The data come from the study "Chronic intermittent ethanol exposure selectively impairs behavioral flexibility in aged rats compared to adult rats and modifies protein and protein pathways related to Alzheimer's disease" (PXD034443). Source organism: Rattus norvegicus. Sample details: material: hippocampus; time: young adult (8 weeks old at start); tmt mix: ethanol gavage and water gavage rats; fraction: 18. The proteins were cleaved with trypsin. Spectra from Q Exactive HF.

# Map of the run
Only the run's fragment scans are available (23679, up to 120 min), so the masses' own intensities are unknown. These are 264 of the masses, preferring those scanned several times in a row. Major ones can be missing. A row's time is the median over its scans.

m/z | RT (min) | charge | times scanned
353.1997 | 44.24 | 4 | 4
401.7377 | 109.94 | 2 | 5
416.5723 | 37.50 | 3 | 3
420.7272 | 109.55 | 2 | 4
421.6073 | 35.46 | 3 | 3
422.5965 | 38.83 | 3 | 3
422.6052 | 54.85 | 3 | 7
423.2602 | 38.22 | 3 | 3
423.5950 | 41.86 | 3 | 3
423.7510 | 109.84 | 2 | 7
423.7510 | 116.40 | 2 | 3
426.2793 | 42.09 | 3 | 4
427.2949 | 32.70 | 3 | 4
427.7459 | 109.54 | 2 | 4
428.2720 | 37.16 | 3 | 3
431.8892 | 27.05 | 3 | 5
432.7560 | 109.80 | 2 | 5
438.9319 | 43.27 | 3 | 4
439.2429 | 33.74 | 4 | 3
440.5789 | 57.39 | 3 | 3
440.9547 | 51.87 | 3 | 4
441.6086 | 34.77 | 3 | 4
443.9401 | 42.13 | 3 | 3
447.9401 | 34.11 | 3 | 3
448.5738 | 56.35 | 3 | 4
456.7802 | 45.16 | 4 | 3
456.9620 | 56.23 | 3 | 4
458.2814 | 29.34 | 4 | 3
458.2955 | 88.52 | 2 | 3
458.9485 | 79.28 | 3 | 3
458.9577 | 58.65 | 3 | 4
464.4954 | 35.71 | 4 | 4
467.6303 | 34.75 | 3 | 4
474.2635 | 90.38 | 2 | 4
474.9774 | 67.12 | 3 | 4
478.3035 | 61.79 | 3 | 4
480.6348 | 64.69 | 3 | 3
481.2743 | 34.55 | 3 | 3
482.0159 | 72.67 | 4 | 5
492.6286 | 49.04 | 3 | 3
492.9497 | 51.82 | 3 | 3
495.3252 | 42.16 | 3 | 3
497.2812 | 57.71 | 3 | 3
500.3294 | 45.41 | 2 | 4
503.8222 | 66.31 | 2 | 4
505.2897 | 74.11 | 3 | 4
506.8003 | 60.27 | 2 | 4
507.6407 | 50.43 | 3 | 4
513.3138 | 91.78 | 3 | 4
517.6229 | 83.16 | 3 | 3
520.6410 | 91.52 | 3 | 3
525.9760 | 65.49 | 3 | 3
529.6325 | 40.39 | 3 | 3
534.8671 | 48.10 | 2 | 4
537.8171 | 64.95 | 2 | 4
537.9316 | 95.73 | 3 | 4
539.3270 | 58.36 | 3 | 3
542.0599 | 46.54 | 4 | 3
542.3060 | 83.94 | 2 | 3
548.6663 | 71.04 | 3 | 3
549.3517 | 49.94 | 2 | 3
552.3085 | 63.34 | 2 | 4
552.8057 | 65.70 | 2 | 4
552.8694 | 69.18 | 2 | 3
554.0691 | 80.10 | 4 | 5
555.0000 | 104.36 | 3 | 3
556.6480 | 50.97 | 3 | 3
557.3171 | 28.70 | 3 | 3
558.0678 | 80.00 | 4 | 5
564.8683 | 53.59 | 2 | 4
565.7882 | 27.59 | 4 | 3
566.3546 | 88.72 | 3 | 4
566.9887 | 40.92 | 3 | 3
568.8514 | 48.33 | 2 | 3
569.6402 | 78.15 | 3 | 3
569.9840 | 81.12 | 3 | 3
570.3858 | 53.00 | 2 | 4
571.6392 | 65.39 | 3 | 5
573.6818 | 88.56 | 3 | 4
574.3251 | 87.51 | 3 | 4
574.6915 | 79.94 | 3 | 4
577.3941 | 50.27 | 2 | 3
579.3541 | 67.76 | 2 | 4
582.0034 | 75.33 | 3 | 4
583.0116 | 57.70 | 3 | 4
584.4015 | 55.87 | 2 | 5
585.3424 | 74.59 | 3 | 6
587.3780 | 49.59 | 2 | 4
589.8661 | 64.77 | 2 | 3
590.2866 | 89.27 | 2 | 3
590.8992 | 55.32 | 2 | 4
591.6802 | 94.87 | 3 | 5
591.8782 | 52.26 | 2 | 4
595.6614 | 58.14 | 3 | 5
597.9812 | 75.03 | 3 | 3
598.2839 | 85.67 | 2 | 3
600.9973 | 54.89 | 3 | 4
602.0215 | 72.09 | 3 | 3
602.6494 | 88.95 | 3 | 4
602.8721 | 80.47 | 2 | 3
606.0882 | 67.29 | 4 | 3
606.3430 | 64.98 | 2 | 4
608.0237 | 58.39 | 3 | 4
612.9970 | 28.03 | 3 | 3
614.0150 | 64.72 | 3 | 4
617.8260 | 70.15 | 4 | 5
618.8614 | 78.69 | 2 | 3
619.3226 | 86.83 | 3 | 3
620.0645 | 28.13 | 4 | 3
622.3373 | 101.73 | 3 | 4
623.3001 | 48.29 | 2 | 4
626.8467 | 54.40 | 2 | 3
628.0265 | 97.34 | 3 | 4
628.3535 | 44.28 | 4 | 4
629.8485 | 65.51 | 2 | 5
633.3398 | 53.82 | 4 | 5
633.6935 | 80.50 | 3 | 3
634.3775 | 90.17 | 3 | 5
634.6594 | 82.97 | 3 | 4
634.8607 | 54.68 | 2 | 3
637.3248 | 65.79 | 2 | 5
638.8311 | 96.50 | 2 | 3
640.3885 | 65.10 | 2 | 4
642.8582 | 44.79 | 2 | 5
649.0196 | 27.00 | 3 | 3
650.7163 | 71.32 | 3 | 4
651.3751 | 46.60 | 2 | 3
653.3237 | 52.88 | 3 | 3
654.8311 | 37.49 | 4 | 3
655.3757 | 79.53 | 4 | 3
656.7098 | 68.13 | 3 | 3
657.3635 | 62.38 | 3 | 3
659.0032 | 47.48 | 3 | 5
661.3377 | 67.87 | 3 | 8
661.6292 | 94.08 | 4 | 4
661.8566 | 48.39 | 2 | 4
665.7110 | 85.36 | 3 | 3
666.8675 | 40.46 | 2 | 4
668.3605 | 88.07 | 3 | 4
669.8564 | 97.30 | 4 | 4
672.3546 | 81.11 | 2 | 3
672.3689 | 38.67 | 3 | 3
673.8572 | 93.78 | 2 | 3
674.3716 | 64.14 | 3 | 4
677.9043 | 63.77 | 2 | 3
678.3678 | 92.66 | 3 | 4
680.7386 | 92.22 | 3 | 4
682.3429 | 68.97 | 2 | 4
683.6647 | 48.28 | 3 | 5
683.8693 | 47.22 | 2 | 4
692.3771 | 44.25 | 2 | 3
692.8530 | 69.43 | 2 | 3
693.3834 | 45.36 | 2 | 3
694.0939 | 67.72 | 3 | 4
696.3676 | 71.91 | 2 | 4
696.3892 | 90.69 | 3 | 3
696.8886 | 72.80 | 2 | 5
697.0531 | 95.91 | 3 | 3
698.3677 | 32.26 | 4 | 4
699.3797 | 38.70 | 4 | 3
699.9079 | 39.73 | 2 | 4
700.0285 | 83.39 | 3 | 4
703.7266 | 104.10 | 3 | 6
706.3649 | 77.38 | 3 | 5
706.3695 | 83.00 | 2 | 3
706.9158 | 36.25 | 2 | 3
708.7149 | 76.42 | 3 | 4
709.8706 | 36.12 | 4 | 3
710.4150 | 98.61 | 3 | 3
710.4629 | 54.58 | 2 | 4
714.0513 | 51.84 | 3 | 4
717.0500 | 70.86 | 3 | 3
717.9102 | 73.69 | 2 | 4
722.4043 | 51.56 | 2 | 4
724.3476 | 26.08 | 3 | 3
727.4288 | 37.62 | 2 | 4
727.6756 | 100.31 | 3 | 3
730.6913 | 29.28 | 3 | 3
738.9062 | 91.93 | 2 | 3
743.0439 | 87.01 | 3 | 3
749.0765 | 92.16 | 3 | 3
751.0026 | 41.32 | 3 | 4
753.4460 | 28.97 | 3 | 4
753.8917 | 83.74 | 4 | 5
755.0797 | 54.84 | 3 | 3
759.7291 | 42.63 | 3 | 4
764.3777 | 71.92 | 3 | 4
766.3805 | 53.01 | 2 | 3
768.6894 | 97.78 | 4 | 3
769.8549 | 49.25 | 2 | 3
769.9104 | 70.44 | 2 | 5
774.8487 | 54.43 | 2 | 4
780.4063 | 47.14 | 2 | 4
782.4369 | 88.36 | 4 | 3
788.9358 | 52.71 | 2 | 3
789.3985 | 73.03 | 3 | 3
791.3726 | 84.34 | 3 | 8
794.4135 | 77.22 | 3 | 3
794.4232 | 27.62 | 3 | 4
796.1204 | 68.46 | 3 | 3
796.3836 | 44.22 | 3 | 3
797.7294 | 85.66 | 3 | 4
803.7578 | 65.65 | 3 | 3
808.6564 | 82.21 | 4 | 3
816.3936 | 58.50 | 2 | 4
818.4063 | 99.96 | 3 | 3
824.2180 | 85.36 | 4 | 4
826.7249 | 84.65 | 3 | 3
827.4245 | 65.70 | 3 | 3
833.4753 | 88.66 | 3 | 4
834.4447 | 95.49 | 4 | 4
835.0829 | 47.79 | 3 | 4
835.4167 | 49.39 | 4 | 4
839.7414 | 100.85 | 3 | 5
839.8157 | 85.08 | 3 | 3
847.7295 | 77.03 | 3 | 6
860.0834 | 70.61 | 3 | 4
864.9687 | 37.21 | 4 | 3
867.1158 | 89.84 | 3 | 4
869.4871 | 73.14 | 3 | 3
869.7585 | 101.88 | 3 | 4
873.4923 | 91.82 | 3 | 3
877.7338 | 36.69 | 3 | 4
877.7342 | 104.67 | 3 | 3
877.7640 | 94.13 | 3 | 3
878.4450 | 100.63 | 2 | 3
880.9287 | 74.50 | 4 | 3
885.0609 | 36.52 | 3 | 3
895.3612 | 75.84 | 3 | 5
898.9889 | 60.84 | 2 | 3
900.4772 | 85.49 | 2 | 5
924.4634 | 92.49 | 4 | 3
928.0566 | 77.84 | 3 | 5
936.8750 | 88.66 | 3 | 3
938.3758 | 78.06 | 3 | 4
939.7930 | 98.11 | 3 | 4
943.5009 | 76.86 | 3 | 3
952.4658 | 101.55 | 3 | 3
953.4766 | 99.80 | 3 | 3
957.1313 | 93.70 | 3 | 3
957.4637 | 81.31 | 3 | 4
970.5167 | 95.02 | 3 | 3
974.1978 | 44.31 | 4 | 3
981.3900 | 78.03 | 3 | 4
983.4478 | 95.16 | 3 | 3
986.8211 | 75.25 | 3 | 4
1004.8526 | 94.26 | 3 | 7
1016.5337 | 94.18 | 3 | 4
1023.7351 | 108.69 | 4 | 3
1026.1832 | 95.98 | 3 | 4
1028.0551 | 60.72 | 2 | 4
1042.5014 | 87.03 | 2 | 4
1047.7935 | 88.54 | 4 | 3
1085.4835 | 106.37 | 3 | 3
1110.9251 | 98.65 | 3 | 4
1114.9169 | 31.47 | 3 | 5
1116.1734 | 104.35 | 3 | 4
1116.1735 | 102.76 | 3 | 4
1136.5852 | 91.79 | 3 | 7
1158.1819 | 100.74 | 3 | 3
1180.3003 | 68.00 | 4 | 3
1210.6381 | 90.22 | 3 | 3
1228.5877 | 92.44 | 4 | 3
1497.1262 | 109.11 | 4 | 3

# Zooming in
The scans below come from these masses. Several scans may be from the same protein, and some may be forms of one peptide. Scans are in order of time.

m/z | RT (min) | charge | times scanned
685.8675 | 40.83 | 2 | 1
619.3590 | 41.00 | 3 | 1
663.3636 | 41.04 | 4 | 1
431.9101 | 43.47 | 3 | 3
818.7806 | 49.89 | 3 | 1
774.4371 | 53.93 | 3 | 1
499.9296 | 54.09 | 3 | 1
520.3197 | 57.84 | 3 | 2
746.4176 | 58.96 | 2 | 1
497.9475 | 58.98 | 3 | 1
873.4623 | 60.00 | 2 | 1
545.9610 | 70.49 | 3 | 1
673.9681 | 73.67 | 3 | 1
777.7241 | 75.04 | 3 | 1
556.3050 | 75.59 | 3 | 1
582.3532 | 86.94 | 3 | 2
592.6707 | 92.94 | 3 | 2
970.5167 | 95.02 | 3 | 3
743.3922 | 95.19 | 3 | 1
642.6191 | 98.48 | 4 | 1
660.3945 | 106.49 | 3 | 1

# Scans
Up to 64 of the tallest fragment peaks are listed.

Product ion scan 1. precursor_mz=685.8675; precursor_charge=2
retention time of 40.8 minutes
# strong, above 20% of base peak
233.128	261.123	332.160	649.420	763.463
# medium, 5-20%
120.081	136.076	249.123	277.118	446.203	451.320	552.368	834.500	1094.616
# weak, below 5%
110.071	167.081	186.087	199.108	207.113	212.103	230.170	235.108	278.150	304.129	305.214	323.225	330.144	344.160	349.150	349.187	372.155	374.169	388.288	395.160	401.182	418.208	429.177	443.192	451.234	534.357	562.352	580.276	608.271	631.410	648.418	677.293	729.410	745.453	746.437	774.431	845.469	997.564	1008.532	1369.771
Rank 1: FEPYANPTK[+304.2071]
How sure: very strong, 99%
Runners-up: none
From: Heterogeneous nuclear ribonucleoprotein M (Hnrnpm, Q62826)
Peak assignments:
m/z 120.08: immonium F
m/z 136.08: immonium Y
m/z 186.09: int. AN
m/z 199.11: int. PT
m/z 207.11: int. YA-CO
m/z 212.10: int. NP
m/z 233.13: int. PY-CO
m/z 235.11: int. YA
m/z 249.12: a_2
m/z 261.12: int. PY
m/z 277.12: b_2
m/z 305.21: whole tag
m/z 332.16: int. PYA
m/z 349.15: int. YAN
m/z 374.17: b_3
m/z 446.20: int. PYAN
m/z 451.32: y_1
m/z 534.36: y_2-H2O
m/z 552.37: y_2
m/z 580.28: a_5
m/z 608.27: b_5
m/z 631.41: y_3-H2O
m/z 649.42: y_3
m/z 745.45: y_4-H2O
m/z 746.44: y_4-NH3
m/z 763.46: y_4
m/z 834.50: y_5
m/z 997.56: y_6
m/z 1094.62: y_7

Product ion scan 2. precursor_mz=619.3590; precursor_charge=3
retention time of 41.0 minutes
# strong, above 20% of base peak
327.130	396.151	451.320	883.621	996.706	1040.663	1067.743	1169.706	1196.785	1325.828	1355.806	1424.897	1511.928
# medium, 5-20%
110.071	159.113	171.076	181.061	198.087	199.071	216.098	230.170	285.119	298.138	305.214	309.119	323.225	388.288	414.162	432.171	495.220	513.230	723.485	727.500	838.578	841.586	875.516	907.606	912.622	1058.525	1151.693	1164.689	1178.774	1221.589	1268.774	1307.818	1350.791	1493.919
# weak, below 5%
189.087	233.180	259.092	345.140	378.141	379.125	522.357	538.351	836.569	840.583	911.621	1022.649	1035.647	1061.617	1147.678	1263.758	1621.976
Rank 1: ESQSVEEALK[+304.2071]K[+304.2071]
How sure: very strong, 99%
Runners-up: none
From: GMP synthase [glutamine-hydrolyzing] (Gmps, Q4V7C6)
Peak assignments:
m/z 189.09: a_2
m/z 198.09: int. SQ-H2O
m/z 199.07: b_2-H2O
m/z 216.10: int. SQ
m/z 259.09: int. EE
m/z 305.21: whole tag
m/z 327.13: b_3-H2O
m/z 345.14: b_3
m/z 414.16: b_4-H2O
m/z 432.17: b_4
m/z 451.32: y_1
m/z 513.23: b_5-H2O
m/z 883.62: y_2
m/z 996.71: y_3
m/z 1067.74: y_4
m/z 1178.77: y_5-H2O
m/z 1196.79: y_5
m/z 1307.82: y_6-H2O
m/z 1325.83: y_6
m/z 1424.90: y_7
m/z 1493.92: y_8-H2O
m/z 1511.93: y_8
m/z 1621.98: y_9-H2O

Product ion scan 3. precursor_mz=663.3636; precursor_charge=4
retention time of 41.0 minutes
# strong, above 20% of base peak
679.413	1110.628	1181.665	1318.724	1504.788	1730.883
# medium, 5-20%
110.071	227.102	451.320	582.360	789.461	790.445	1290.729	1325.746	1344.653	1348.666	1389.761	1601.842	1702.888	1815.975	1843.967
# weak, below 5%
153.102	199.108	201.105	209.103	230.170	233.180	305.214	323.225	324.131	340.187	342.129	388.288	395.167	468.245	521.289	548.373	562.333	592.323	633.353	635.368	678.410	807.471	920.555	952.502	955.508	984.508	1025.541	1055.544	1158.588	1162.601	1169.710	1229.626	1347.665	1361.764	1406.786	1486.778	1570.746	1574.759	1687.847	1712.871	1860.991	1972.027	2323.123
Rank 1: [+304.2071]-EK[+304.2071]EDAHADPEIQPMK[+304.2071]
How sure: very strong, 99%
Runners-up: none
From: Neuronal cell adhesion molecule (Nrcam, P97686)
Peak assignments:
m/z 110.07: immonium H
m/z 199.11: int. PE-CO
m/z 209.10: int. AH
m/z 227.10: int. PE
m/z 305.21: whole tag
m/z 324.13: int. DAH
m/z 340.19: int. PEI
m/z 342.13: int. DPE
m/z 395.17: int. DAHA
m/z 451.32: y_1
m/z 468.25: int. PEIQ
m/z 582.36: y_2
m/z 679.41: y_3
m/z 789.46: y_4-H2O
m/z 790.45: y_4-NH3
m/z 807.47: y_4
m/z 920.56: y_5
m/z 1110.63: b_4
m/z 1181.67: b_5
m/z 1290.73: a_6
m/z 1318.72: b_6
m/z 1361.76: a_7
m/z 1389.76: b_7
m/z 1486.78: b_8-H2O
m/z 1504.79: b_8
m/z 1601.84: b_9
m/z 1702.89: a_10
m/z 1712.87: b_10-H2O
m/z 1730.88: b_10
m/z 1815.98: a_11
m/z 1843.97: b_11
m/z 1972.03: b_12

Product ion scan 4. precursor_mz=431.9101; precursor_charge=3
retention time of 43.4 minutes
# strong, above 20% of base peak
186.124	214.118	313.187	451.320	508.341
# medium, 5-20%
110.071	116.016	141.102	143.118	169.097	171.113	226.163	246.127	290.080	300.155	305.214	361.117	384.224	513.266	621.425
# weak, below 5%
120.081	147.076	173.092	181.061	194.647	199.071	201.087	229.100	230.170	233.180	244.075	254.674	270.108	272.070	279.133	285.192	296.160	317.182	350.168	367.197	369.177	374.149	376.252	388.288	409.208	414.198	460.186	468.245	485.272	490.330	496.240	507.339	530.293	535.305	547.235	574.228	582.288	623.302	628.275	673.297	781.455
Rank 1: NVVAEC[+57.0215]LGK[+304.2071]
How sure: very strong, 99%
Runners-up: none
From: Cullin-associated NEDD8-dissociated protein 1 (Cand1, P97536)
Peak assignments:
m/z 143.12: int. VA-CO
m/z 171.11: int. VA
m/z 173.09: int. AE-CO
m/z 186.12: a_2
m/z 201.09: int. AE
m/z 214.12: b_2
m/z 226.16: y_1++
m/z 254.67: y_2++
m/z 272.07: int. EC[+57.0215]-H2O
m/z 285.19: a_3
m/z 290.08: int. EC[+57.0215]
m/z 296.16: b_3-NH3
m/z 300.16: int. VAE
m/z 305.21: whole tag
m/z 313.19: b_3
m/z 361.12: int. AEC[+57.0215]
m/z 367.20: b_4-NH3
m/z 384.22: b_4
m/z 451.32: y_1
m/z 460.19: int. VAEC[+57.0215]
m/z 485.27: a_5
m/z 490.33: y_2-H2O
m/z 496.24: b_5-NH3
m/z 508.34: y_2
m/z 513.27: b_5
m/z 621.43: y_3
m/z 673.30: b_6
m/z 781.46: y_4

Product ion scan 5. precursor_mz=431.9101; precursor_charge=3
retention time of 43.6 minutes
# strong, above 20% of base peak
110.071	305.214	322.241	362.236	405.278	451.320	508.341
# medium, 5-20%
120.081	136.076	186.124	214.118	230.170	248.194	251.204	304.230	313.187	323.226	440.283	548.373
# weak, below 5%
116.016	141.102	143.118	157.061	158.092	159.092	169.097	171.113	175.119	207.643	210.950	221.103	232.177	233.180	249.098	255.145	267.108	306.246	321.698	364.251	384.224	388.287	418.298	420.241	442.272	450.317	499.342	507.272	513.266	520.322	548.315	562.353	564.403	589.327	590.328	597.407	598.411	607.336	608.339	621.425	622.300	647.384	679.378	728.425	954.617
The same precursor as scan 4 and at about the same time. Shared peaks include scan 4's b_2, b_3, b_4, b_5, y_1, y_2 and y_3.
Rank 1: NVVAEC[+57.0215]LGK[+304.2071]
How sure: very strong, 99%
Runners-up: none
From: Cullin-associated NEDD8-dissociated protein 1 (Cand1, P97536)
Peak assignments:
m/z 186.12: a_2
m/z 214.12: b_2
m/z 305.21: whole tag
m/z 313.19: b_3
m/z 384.22: b_4
m/z 451.32: y_1
m/z 508.34: y_2
m/z 513.27: b_5
m/z 621.43: y_3

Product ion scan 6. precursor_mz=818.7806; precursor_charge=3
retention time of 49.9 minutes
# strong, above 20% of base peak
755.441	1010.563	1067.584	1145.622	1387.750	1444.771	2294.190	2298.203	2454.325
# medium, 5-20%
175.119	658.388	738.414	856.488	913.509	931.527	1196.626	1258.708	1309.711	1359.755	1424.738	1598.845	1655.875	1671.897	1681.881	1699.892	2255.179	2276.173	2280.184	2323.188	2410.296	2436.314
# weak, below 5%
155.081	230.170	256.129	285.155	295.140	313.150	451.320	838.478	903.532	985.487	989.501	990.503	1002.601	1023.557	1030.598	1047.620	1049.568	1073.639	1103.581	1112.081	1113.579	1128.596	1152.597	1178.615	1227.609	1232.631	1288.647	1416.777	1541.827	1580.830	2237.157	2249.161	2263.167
Rank 1: [+304.2071]-SR[+14.0157]GPSQVDLEGPGTPPTTLAR
How sure: moderate, 80%
Runners-up: none of these - very weak, 20%
From: Membrane-associated phosphatidylinositol transfer protein 1 (Pitpnm1, Q5U2N3), if the peptide is right
Peak assignments:
m/z 155.08: int. GP
m/z 175.12: y_1
m/z 256.13: int. PGT
m/z 295.14: int. PSQ-H2O
m/z 313.15: int. PSQ
m/z 658.39: y_6
m/z 738.41: y_7-NH3
m/z 755.44: y_7
m/z 838.48: y_8-H2O
m/z 856.49: y_8
m/z 903.53: a_6
m/z 913.51: y_9
m/z 931.53: b_6
m/z 1002.60: a_7
m/z 1010.56: y_10
m/z 1030.60: b_7
m/z 1049.57: y_11-H2O
m/z 1067.58: y_11
m/z 1128.60: b_8-NH3
m/z 1145.62: b_8
m/z 1178.62: y_12-H2O
m/z 1196.63: y_12
m/z 1258.71: b_9
m/z 1309.71: y_13
m/z 1359.76: a_10
m/z 1387.75: b_10
m/z 1416.78: a_11
m/z 1424.74: y_14
m/z 1444.77: b_11
m/z 1541.83: b_12
m/z 1580.83: b_13-H2O
m/z 1598.85: b_13
m/z 1671.90: a_14
m/z 1681.88: b_14-H2O
m/z 1699.89: b_14
m/z 2454.33: parent

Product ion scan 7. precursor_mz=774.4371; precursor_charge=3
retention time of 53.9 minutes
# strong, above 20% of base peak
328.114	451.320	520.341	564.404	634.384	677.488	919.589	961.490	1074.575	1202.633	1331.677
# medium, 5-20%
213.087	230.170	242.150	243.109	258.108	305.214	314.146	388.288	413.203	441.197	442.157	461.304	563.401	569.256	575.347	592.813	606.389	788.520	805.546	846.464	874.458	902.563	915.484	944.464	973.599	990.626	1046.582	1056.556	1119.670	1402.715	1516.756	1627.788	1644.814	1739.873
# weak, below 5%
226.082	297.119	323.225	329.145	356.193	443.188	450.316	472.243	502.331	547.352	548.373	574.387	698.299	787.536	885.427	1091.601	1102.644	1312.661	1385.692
Rank 1: SK[+304.2071]NPDDLQEANQLIK[+304.2071]
How sure: very strong, 99%
Runners-up: none
From: ADP-ribosylation factor-binding protein GGA3 (Gga3, A0A0G2JV04)
Peak assignments:
m/z 213.09: int. PD
m/z 242.15: int. LQ
m/z 243.11: int. NQ
m/z 258.11: int. QE
m/z 305.21: whole tag
m/z 314.15: int. ANQ
m/z 328.11: int. PDD
m/z 329.15: int. QEA
m/z 356.19: int. NQL
m/z 441.20: int. PDDL
m/z 442.16: int. NPDD
m/z 443.19: int. QEAN
m/z 451.32: y_1
m/z 472.24: b_6-H2O++
m/z 502.33: b_2-H2O
m/z 520.34: b_2
m/z 547.35: int. K[+304.2071]N
m/z 564.40: y_2
m/z 569.26: int. PDDLQ
m/z 592.81: b_8-H2O++
m/z 606.39: a_3
m/z 634.38: b_3
m/z 677.49: y_3
m/z 698.30: int. PDDLQE
m/z 787.54: y_4-H2O
m/z 788.52: y_4-NH3
m/z 805.55: y_4
m/z 846.46: b_5
m/z 902.56: y_5-NH3
m/z 919.59: y_5
m/z 944.46: b_6-NH3
m/z 961.49: b_6
m/z 973.60: y_6-NH3
m/z 990.63: y_6
m/z 1046.58: a_7
m/z 1056.56: b_7-H2O
m/z 1074.58: b_7
m/z 1102.64: y_7-NH3
m/z 1119.67: y_7
m/z 1202.63: b_8
m/z 1331.68: b_9
m/z 1385.69: b_10-NH3
m/z 1402.72: b_10
m/z 1516.76: b_11
m/z 1627.79: b_12-NH3
m/z 1644.81: b_12
m/z 1739.87: b_13-H2O

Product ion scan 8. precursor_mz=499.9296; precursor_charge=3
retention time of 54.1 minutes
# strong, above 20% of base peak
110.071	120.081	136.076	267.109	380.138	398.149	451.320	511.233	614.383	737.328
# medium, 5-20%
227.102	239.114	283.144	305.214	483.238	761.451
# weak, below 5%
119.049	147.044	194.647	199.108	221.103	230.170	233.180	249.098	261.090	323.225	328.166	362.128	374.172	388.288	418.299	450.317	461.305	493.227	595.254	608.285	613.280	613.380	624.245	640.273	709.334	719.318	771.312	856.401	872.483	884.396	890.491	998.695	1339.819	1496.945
Rank 1: HEMLPEFYK[+304.2071]
How sure: very strong, 99%
Runners-up: none
From: Cullin-associated NEDD8-dissociated protein 1 (Cand1, P97536)
Peak assignments:
m/z 110.07: immonium H
m/z 120.08: immonium F
m/z 136.08: immonium Y
m/z 199.11: int. PE-CO
m/z 227.10: int. PE
m/z 239.11: a_2
m/z 249.10: b_2-H2O
m/z 261.09: int. EM
m/z 267.11: b_2
m/z 305.21: whole tag
m/z 374.17: int. EML
m/z 380.14: b_3-H2O
m/z 398.15: b_3
m/z 451.32: y_1
m/z 483.24: a_4
m/z 493.23: b_4-H2O
m/z 511.23: b_4
m/z 608.29: b_5
m/z 614.38: y_2
m/z 709.33: a_6
m/z 719.32: b_6-H2O
m/z 737.33: b_6
m/z 761.45: y_3
m/z 856.40: a_7
m/z 872.48: y_4-H2O
m/z 884.40: b_7
m/z 890.49: y_4

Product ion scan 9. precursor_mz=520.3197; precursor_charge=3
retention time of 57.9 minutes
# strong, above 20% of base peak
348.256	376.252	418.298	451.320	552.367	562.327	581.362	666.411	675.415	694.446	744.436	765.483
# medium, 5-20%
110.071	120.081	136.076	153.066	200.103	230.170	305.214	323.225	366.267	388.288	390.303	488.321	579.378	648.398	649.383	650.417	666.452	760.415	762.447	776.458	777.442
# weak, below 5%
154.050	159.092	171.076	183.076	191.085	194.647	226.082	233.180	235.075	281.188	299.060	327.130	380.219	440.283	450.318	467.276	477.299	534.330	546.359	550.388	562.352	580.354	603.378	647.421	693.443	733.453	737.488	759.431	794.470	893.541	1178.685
Rank 1: [+304.2071]-LYLAQNTK[+304.2071]
How sure: very strong, 99%
Runners-up: none
From: LisH domain-containing protein ARMC9 (Armc9, A1A5P5)
Peak assignments:
m/z 136.08: immonium Y
m/z 200.10: int. AQ
m/z 305.21: whole tag
m/z 390.30: a_1
m/z 418.30: b_1
m/z 451.32: y_1
m/z 552.37: y_2
m/z 562.33: y_7-H2O++
m/z 581.36: b_2
m/z 648.40: y_3-H2O
m/z 649.38: y_3-NH3
m/z 666.41: y_3
m/z 666.45: a_3
m/z 694.45: b_3
m/z 737.49: a_4
m/z 765.48: b_4
m/z 776.46: y_4-H2O
m/z 777.44: y_4-NH3
m/z 794.47: y_4
m/z 893.54: b_5

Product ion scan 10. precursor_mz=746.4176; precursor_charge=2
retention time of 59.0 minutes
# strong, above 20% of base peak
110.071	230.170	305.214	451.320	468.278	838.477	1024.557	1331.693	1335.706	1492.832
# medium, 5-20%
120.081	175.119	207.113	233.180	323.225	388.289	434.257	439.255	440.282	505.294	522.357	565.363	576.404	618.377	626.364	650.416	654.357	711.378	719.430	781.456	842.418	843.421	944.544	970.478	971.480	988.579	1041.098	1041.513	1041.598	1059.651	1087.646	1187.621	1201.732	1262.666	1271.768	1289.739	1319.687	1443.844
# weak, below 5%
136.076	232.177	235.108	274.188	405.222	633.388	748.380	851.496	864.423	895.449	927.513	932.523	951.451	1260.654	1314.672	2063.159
Rank 1: [+304.2071]-YWGMQAK[+304.2071]
How sure: very strong, 99%
Runners-up: none
From: Membrane-associated phosphatidylinositol transfer protein 1 (Pitpnm1, Q5U2N3)
Peak assignments:
m/z 136.08: immonium Y
m/z 305.21: whole tag
m/z 440.28: a_1
m/z 451.32: y_1
m/z 468.28: b_1
m/z 522.36: y_2
m/z 626.36: a_2
m/z 633.39: y_3-NH3
m/z 650.42: y_3
m/z 654.36: b_2
m/z 711.38: b_3
m/z 781.46: y_4
m/z 838.48: y_5
m/z 842.42: b_4
m/z 970.48: b_5
m/z 1024.56: y_6
m/z 1041.51: b_6

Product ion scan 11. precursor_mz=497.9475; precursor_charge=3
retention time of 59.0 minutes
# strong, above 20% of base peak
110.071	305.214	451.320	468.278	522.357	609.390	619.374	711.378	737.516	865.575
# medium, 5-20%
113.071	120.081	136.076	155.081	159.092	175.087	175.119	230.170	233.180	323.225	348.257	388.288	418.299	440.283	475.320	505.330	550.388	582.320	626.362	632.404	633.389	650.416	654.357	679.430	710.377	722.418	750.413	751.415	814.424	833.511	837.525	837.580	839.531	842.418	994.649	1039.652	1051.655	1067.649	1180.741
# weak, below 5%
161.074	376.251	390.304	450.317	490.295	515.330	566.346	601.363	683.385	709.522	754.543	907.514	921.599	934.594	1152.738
The same neutral mass as scan 10, in a different charge state and at about the same time. Shared peaks include scan 10's b_1, b_2, b_3, b_4, y_1, y_2 and y_3.
Rank 1: [+304.2071]-YWGMQAK[+304.2071]
How sure: very strong, 99%
Runners-up: none
From: Membrane-associated phosphatidylinositol transfer protein 1 (Pitpnm1, Q5U2N3)
Peak assignments:
m/z 136.08: immonium Y
m/z 159.09: immonium W
m/z 305.21: whole tag
m/z 440.28: a_1
m/z 451.32: y_1
m/z 468.28: b_1
m/z 505.33: y_2-NH3
m/z 522.36: y_2
m/z 626.36: a_2
m/z 632.40: y_3-H2O
m/z 633.39: y_3-NH3
m/z 650.42: y_3
m/z 654.36: b_2
m/z 683.39: a_3
m/z 711.38: b_3
m/z 814.42: a_4
m/z 842.42: b_4

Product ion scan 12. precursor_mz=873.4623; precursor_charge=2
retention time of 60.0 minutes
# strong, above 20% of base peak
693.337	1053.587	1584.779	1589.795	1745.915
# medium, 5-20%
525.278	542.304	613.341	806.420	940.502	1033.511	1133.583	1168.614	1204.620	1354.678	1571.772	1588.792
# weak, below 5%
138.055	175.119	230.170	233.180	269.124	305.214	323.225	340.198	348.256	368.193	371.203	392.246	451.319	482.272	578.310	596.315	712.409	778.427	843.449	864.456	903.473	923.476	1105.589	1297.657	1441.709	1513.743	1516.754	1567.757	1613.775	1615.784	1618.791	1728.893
Rank 1: [+304.2071]-SGEDLPMVAPGNVR
How sure: very strong, 99%
Runners-up: none
From: Neuronal cell adhesion molecule (Nrcam, P97686)
Peak assignments:
m/z 175.12: y_1
m/z 269.12: int. PGN
m/z 305.21: whole tag
m/z 368.19: int. PGNV
m/z 371.20: y_3-NH3
m/z 392.25: b_1
m/z 525.28: y_5-NH3
m/z 542.30: y_5
m/z 578.31: b_3
m/z 596.32: y_6-NH3
m/z 613.34: y_6
m/z 693.34: b_4
m/z 712.41: y_7
m/z 778.43: a_5
m/z 806.42: b_5
m/z 843.45: y_8
m/z 864.46: parent-H2O++
m/z 903.47: b_6
m/z 923.48: y_9-NH3
m/z 940.50: y_9
m/z 1053.59: y_10
m/z 1105.59: a_8
m/z 1133.58: b_8
m/z 1168.61: y_11
m/z 1204.62: b_9
m/z 1297.66: y_12
m/z 1354.68: y_13
m/z 1745.92: parent

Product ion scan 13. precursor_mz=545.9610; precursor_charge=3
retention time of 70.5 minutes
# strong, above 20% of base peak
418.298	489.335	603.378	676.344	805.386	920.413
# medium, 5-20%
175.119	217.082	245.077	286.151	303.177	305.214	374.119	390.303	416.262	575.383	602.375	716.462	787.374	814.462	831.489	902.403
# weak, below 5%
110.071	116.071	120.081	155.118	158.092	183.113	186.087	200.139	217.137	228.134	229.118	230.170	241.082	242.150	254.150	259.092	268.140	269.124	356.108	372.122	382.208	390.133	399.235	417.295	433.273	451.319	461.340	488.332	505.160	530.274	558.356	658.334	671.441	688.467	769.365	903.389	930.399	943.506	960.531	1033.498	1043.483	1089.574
Rank 1: [+304.2071]-LANIDEEMLQR
How sure: very strong, 99%
Runners-up: none
From: Arginine--tRNA ligase, cytoplasmic (Rars1, P40329)
Peak assignments:
m/z 158.09: y_1-NH3
m/z 175.12: y_1
m/z 186.09: int. AN
m/z 200.14: int. NI-CO
m/z 217.08: int. DE-CO
m/z 228.13: int. NI
m/z 229.12: int. ID
m/z 241.08: int. EE-H2O
m/z 242.15: int. LQ
m/z 245.08: int. DE
m/z 259.09: int. EE
m/z 286.15: y_2-NH3
m/z 303.18: y_2
m/z 305.21: whole tag
m/z 356.11: int. DEE-H2O
m/z 372.12: int. EEM-H2O
m/z 374.12: int. DEE
m/z 390.13: int. EEM
m/z 390.30: a_1
m/z 399.24: y_3-NH3
m/z 416.26: y_3
m/z 418.30: b_1
m/z 461.34: a_2
m/z 489.34: b_2
m/z 505.16: int. DEEM
m/z 530.27: y_4-NH3
m/z 575.38: a_3
m/z 603.38: b_3
m/z 658.33: y_5-H2O
m/z 676.34: y_5
m/z 688.47: a_4
m/z 716.46: b_4
m/z 787.37: y_6-H2O
m/z 805.39: y_6
m/z 814.46: b_5-NH3
m/z 831.49: b_5
m/z 902.40: y_7-H2O
m/z 903.39: y_7-NH3
m/z 920.41: y_7
m/z 943.51: b_6-NH3
m/z 960.53: b_6
m/z 1033.50: y_8
m/z 1089.57: b_7

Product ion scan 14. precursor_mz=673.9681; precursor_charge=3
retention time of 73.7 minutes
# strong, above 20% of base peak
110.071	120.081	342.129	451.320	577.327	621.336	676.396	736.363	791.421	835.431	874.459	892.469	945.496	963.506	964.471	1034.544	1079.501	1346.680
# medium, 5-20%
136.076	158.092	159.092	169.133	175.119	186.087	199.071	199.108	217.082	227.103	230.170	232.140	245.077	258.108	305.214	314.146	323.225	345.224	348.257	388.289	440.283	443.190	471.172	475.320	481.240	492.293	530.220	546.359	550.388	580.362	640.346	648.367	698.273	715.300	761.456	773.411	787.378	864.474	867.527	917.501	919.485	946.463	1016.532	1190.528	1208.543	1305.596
Rank 1: NAQESANPEDEVDEFLGR
How sure: very strong, 99%
Runners-up: none
From: Adenylate cyclase type 5 (Adcy5, Q04400)
Peak assignments:
m/z 120.08: immonium F
m/z 158.09: a_2
m/z 175.12: y_1
m/z 186.09: b_2
m/z 232.14: y_2
m/z 314.15: b_3
m/z 342.13: int. PED
m/z 345.22: y_3
m/z 443.19: b_4
m/z 471.17: int. PEDE
m/z 492.29: y_4
m/z 530.22: b_5
m/z 621.34: y_5
m/z 698.27: b_7-NH3
m/z 715.30: b_7
m/z 736.36: y_6
m/z 835.43: y_7
m/z 946.46: y_8-H2O
m/z 964.47: y_8
m/z 1079.50: y_9
m/z 1190.53: y_10-H2O
m/z 1208.54: y_10
m/z 1305.60: y_11

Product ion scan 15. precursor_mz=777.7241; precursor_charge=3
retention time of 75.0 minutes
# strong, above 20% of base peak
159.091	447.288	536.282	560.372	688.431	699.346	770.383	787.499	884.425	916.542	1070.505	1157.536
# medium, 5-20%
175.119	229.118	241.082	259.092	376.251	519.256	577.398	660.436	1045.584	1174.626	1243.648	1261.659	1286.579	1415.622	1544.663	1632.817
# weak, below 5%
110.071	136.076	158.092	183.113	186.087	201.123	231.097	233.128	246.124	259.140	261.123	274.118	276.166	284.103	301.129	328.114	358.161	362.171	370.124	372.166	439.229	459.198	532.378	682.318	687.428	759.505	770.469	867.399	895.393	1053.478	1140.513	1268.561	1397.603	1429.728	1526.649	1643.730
Rank 1: [+304.2071]-AALQVEEESWNAYPYTR
How sure: very strong, 99%
Runners-up: none
From: Membrane-associated phosphatidylinositol transfer protein 1 (Pitpnm1, Q5U2N3)
Peak assignments:
m/z 136.08: immonium Y
m/z 158.09: y_1-NH3
m/z 159.09: immonium W
m/z 175.12: y_1
m/z 186.09: int. NA
m/z 201.12: int. VE-CO
m/z 229.12: int. VE
m/z 231.10: int. EE-CO
m/z 233.13: int. YP-CO
m/z 241.08: int. EE-H2O
m/z 246.12: int. SW-CO
m/z 259.09: int. EE
m/z 259.14: y_2-NH3
m/z 261.12: int. YP
m/z 274.12: int. SW
m/z 276.17: y_2
m/z 301.13: int. WN
m/z 358.16: int. VEE
m/z 362.17: int. PYT
m/z 372.17: int. WNA
m/z 376.25: b_1
m/z 439.23: y_3
m/z 447.29: b_2
m/z 459.20: int. SWNA
m/z 519.26: y_4-NH3
m/z 532.38: a_3
m/z 536.28: y_4
m/z 560.37: b_3
m/z 660.44: a_4
m/z 682.32: y_5-NH3
m/z 688.43: b_4
m/z 699.35: y_5
m/z 759.51: a_5
m/z 770.38: y_6
m/z 770.47: b_5-NH3
m/z 787.50: b_5
m/z 867.40: y_7-NH3
m/z 884.43: y_7
m/z 916.54: b_6
m/z 1045.58: b_7
m/z 1053.48: y_8-NH3
m/z 1070.51: y_8
m/z 1140.51: y_9-NH3
m/z 1157.54: y_9
m/z 1174.63: b_8
m/z 1243.65: b_9-H2O
m/z 1261.66: b_9
m/z 1268.56: y_10-H2O
m/z 1286.58: y_10
m/z 1397.60: y_11-H2O
m/z 1415.62: y_11
m/z 1429.73: b_10-H2O
m/z 1526.65: y_12-H2O
m/z 1544.66: y_12
m/z 1632.82: b_12
m/z 1643.73: y_13

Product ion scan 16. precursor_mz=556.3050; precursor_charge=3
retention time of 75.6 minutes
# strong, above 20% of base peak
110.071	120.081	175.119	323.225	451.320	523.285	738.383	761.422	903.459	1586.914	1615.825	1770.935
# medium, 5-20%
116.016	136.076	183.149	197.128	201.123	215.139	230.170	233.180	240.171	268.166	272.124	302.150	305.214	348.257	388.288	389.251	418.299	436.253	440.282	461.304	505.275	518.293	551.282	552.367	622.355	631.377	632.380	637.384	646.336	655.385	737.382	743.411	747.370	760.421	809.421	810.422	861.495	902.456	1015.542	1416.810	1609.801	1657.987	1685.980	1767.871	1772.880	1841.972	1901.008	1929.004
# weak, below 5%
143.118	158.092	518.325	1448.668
Rank 1: [+304.2071]-MSVDAVEIETLR
How sure: very strong, 99%
Runners-up: none
From: General transcription factor II-I (Gtf2i, Q5U2Y1)
Peak assignments:
m/z 158.09: y_1-NH3
m/z 175.12: y_1
m/z 305.21: whole tag
m/z 389.25: y_3
m/z 436.25: b_1
m/z 505.28: b_2-H2O
m/z 518.29: y_4
m/z 523.29: b_2
m/z 622.36: b_3
m/z 631.38: y_5
m/z 737.38: b_4
m/z 760.42: y_6

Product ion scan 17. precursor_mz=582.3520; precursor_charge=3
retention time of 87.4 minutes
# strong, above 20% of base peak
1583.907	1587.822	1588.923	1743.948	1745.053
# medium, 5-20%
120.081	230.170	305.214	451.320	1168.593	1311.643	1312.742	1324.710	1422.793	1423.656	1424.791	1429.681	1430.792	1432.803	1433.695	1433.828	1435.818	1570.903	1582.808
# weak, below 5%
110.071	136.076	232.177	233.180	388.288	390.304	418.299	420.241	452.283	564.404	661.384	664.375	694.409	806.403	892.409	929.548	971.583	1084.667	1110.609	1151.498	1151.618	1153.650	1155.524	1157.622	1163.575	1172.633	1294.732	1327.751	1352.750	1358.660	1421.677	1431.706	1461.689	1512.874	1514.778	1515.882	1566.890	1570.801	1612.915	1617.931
Rank 1: unidentified

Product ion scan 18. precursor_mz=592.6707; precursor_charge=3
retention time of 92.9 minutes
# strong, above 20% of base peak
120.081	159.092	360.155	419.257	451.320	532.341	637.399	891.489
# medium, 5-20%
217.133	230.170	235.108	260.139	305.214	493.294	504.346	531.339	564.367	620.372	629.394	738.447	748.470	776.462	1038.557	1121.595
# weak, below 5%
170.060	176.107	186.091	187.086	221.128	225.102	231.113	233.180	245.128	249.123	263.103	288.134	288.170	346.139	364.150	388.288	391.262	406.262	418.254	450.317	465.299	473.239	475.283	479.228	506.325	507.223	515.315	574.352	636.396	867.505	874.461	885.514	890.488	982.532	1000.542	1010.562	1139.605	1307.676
Rank 1: [+304.2071]-NLPFDFTWK[+304.2071]
How sure: very strong, 99%
Runners-up: none
From: Heterogeneous nuclear ribonucleoprotein M (Hnrnpm, Q62826)
Peak assignments:
m/z 120.08: immonium F
m/z 159.09: immonium W
m/z 217.13: int. PF-CO
m/z 221.13: int. FT-CO
m/z 231.11: int. FT-H2O
m/z 235.11: int. FD-CO
m/z 245.13: int. PF
m/z 249.12: int. FT
m/z 260.14: int. TW-CO
m/z 263.10: int. FD
m/z 288.13: int. TW
m/z 305.21: whole tag
m/z 346.14: int. DFT-H2O
m/z 360.16: int. PFD
m/z 364.15: int. DFT
m/z 391.26: a_1
m/z 419.26: b_1
m/z 451.32: y_1
m/z 473.24: int. LPFD
m/z 504.35: a_2
m/z 507.22: int. PFDF
m/z 515.32: b_2-NH3
m/z 532.34: b_2
m/z 620.37: y_2-NH3
m/z 629.39: b_3
m/z 637.40: y_2
m/z 738.45: y_3
m/z 748.47: a_4
m/z 776.46: b_4
m/z 867.51: y_4-H2O
m/z 874.46: b_5-NH3
m/z 885.51: y_4
m/z 891.49: b_5
m/z 982.53: y_5-H2O
m/z 1000.54: y_5
m/z 1010.56: a_6
m/z 1038.56: b_6
m/z 1121.60: b_7-H2O
m/z 1139.61: b_7
m/z 1307.68: b_8-H2O

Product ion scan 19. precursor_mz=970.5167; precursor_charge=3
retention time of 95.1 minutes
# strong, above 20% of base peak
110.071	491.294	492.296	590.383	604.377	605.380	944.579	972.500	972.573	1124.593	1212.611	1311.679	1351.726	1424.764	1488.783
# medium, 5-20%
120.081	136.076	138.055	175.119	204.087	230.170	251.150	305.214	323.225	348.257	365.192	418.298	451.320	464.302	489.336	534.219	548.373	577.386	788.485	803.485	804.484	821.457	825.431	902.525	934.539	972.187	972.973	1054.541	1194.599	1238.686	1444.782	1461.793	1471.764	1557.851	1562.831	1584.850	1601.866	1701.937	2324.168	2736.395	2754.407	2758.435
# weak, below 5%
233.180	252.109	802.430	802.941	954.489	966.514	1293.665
Rank 1: none found

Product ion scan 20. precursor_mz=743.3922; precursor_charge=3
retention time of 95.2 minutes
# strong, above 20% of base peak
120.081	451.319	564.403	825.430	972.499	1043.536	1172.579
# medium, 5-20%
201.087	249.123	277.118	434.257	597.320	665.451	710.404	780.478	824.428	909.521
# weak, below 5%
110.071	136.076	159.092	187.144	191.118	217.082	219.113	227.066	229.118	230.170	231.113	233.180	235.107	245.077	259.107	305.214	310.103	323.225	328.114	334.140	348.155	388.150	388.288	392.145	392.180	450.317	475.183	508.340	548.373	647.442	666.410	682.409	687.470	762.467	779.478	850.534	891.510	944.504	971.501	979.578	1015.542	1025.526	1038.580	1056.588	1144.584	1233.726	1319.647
Rank 1: [+304.2071]-EYLDFAEFEDTLK[+304.2071]
How sure: very strong, 99%
Runners-up: none
From: LisH domain-containing protein ARMC9 (Armc9, A1A5P5)
Peak assignments:
m/z 120.08: immonium F
m/z 136.08: immonium Y
m/z 191.12: int. FA-CO
m/z 201.09: int. AE
m/z 217.08: int. DT
m/z 219.11: int. FA
m/z 227.07: int. ED-H2O
m/z 229.12: int. LD
m/z 245.08: int. ED
m/z 249.12: int. EF-CO
m/z 259.11: int. EF-H2O
m/z 277.12: int. EF
m/z 305.21: whole tag
m/z 334.14: int. DFA
m/z 348.16: int. FAE
m/z 392.15: int. FED
m/z 392.18: int. YLD
m/z 434.26: b_1
m/z 451.32: y_1
m/z 564.40: y_2
m/z 597.32: b_2
m/z 647.44: y_3-H2O
m/z 665.45: y_3
m/z 682.41: a_3
m/z 710.40: b_3
m/z 762.47: y_4-H2O
m/z 780.48: y_4
m/z 825.43: b_4
m/z 891.51: y_5-H2O
m/z 909.52: y_5
m/z 944.50: a_5
m/z 972.50: b_5
m/z 1015.54: a_6
m/z 1025.53: b_6-H2O
m/z 1038.58: y_6-H2O
m/z 1043.54: b_6
m/z 1056.59: y_6
m/z 1144.58: a_7
m/z 1172.58: b_7
m/z 1319.65: b_8

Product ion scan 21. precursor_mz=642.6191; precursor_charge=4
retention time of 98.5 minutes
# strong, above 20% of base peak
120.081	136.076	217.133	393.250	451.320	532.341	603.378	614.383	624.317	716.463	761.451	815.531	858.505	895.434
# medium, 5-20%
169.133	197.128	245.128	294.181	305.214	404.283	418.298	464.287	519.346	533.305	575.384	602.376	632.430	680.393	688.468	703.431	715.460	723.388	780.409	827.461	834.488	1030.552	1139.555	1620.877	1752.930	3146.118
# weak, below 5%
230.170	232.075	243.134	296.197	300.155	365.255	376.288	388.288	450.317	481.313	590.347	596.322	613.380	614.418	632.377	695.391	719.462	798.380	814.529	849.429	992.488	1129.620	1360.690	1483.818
Rank 1: [+304.2071]-VQALVPPVVAC[+57.0215]VGDPFYK[+304.2071]
How sure: very strong, 99%
Runners-up: none
From: Cullin-associated NEDD8-dissociated protein 1 (Cand1, P97536)
Peak assignments:
m/z 120.08: immonium F
m/z 136.08: immonium Y
m/z 169.13: int. VP-CO
m/z 197.13: int. VP
m/z 217.13: int. PF-CO
m/z 232.08: int. AC[+57.0215]
m/z 245.13: int. PF
m/z 294.18: int. VPP
m/z 296.20: int. PVV
m/z 305.21: whole tag
m/z 376.29: a_1
m/z 393.25: int. VPPV
m/z 404.28: b_1
m/z 451.32: y_1
m/z 464.29: int. PPVVA
m/z 532.34: b_2
m/z 575.38: a_3
m/z 603.38: b_3
m/z 614.38: y_2
m/z 624.32: int. PPVVAC[+57.0215]
m/z 688.47: a_4
m/z 716.46: b_4
m/z 761.45: y_3
m/z 815.53: b_5
m/z 858.51: y_4
m/z 1030.55: y_6
m/z 1129.62: y_7
m/z 1360.69: y_9
m/z 1752.93: y_13

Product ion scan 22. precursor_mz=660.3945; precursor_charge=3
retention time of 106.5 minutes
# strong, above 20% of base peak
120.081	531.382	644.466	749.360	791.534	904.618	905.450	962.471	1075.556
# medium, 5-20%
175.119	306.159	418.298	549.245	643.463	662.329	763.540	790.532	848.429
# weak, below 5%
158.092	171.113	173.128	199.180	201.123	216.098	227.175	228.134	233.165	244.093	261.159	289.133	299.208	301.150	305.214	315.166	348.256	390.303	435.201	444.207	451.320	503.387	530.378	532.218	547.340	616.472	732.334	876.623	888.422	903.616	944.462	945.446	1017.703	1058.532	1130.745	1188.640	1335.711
Rank 1: [+304.2071]-LIIFILGGVSLNEMR
How sure: very strong, 99%
Runners-up: none
From: Syntaxin-binding protein 1 (Stxbp1, P61765)
Peak assignments:
m/z 120.08: immonium F
m/z 158.09: y_1-NH3
m/z 171.11: int. LG
m/z 173.13: int. SL-CO
m/z 175.12: y_1
m/z 199.18: int. II-CO
m/z 201.12: int. SL
m/z 216.10: int. NE-CO
m/z 227.18: int. II
m/z 228.13: int. LN
m/z 233.17: int. IF-CO
m/z 244.09: int. NE
m/z 261.16: int. IF
m/z 289.13: y_2-NH3
m/z 301.15: int. GGVS
m/z 305.21: whole tag
m/z 306.16: y_2
m/z 315.17: int. SLN
m/z 390.30: a_1
m/z 418.30: b_1
m/z 435.20: y_3
m/z 444.21: int. SLNE
m/z 503.39: a_2
m/z 531.38: b_2
m/z 532.22: y_4-NH3
m/z 549.25: y_4
m/z 616.47: a_3
m/z 644.47: b_3
m/z 662.33: y_5
m/z 732.33: y_6-NH3
m/z 749.36: y_6
m/z 763.54: a_4
m/z 791.53: b_4
m/z 848.43: y_7
m/z 876.62: a_5
m/z 888.42: y_8-NH3
m/z 904.62: b_5
m/z 905.45: y_8
m/z 944.46: y_9-H2O
m/z 945.45: y_9-NH3
m/z 962.47: y_9
m/z 1017.70: b_6
m/z 1058.53: y_10-NH3
m/z 1075.56: y_10
m/z 1188.64: y_11
m/z 1335.71: y_12

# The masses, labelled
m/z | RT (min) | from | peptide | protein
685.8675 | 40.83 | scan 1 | FEPYANPTK[+304.2071] | Hnrnpm
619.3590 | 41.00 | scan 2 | ESQSVEEALK[+304.2071]K[+304.2071] | Gmps
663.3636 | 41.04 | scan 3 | [+304.2071]-EK[+304.2071]EDAHADPEIQPMK[+304.2071] | Nrcam
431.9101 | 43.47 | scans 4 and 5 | NVVAEC[+57.0215]LGK[+304.2071] | Cand1
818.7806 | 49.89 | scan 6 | [+304.2071]-SR[+14.0157]GPSQVDLEGPGTPPTTLAR (uncertain) | Pitpnm1, if the peptide is right
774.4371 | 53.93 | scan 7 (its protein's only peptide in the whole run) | SK[+304.2071]NPDDLQEANQLIK[+304.2071] | Gga3 (rests on one peptide)
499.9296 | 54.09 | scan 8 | HEMLPEFYK[+304.2071] | Cand1
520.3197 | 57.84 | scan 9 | [+304.2071]-LYLAQNTK[+304.2071] | Armc9
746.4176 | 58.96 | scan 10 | [+304.2071]-YWGMQAK[+304.2071] | Pitpnm1
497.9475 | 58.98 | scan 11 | [+304.2071]-YWGMQAK[+304.2071] | Pitpnm1
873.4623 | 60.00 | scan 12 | [+304.2071]-SGEDLPMVAPGNVR | Nrcam
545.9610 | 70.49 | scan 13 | [+304.2071]-LANIDEEMLQR | Rars1
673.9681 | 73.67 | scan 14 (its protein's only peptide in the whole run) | NAQESANPEDEVDEFLGR | Adcy5 (rests on one peptide)
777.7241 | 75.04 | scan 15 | [+304.2071]-AALQVEEESWNAYPYTR | Pitpnm1
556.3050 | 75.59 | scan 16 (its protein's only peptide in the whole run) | [+304.2071]-MSVDAVEIETLR | Gtf2i (rests on one peptide)
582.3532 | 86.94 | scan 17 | unlabelled | -
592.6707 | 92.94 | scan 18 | [+304.2071]-NLPFDFTWK[+304.2071] | Hnrnpm
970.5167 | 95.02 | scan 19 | unlabelled | -
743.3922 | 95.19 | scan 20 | [+304.2071]-EYLDFAEFEDTLK[+304.2071] | Armc9
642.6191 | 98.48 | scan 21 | [+304.2071]-VQALVPPVVAC[+57.0215]VGDPFYK[+304.2071] | Cand1
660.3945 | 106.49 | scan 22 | [+304.2071]-LIIFILGGVSLNEMR | Stxbp1

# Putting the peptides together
- Scans 1 and 18: 2 peptides of Heterogeneous nuclear ribonucleoprotein M (Hnrnpm, Q62826). These scans cover residues 60-68 and 619-627 of its 690 residues.
- Scans 3 and 12: 2 peptides of Neuronal cell adhesion molecule (Nrcam, P97686). These scans cover residues 840-853 and 1112-1126 of its 1214 residues.
- Scans 4, 5, 8 and 21: 3 peptides of Cullin-associated NEDD8-dissociated protein 1 (Cand1, P97536). These scans cover residues 365-373, 517-534 and 949-957 of its 1230 residues.
- Scans 9 and 20: 2 peptides of LisH domain-containing protein ARMC9 (Armc9, A1A5P5). These scans cover residues 17-29 and 407-414 of its 730 residues.
- Scans 10, 11 and 15: 2 peptides of Membrane-associated phosphatidylinositol transfer protein 1 (Pitpnm1, Q5U2N3). These scans cover residues 80-96 and 199-205 of its 1242 residues. Scan 6 may belong here too.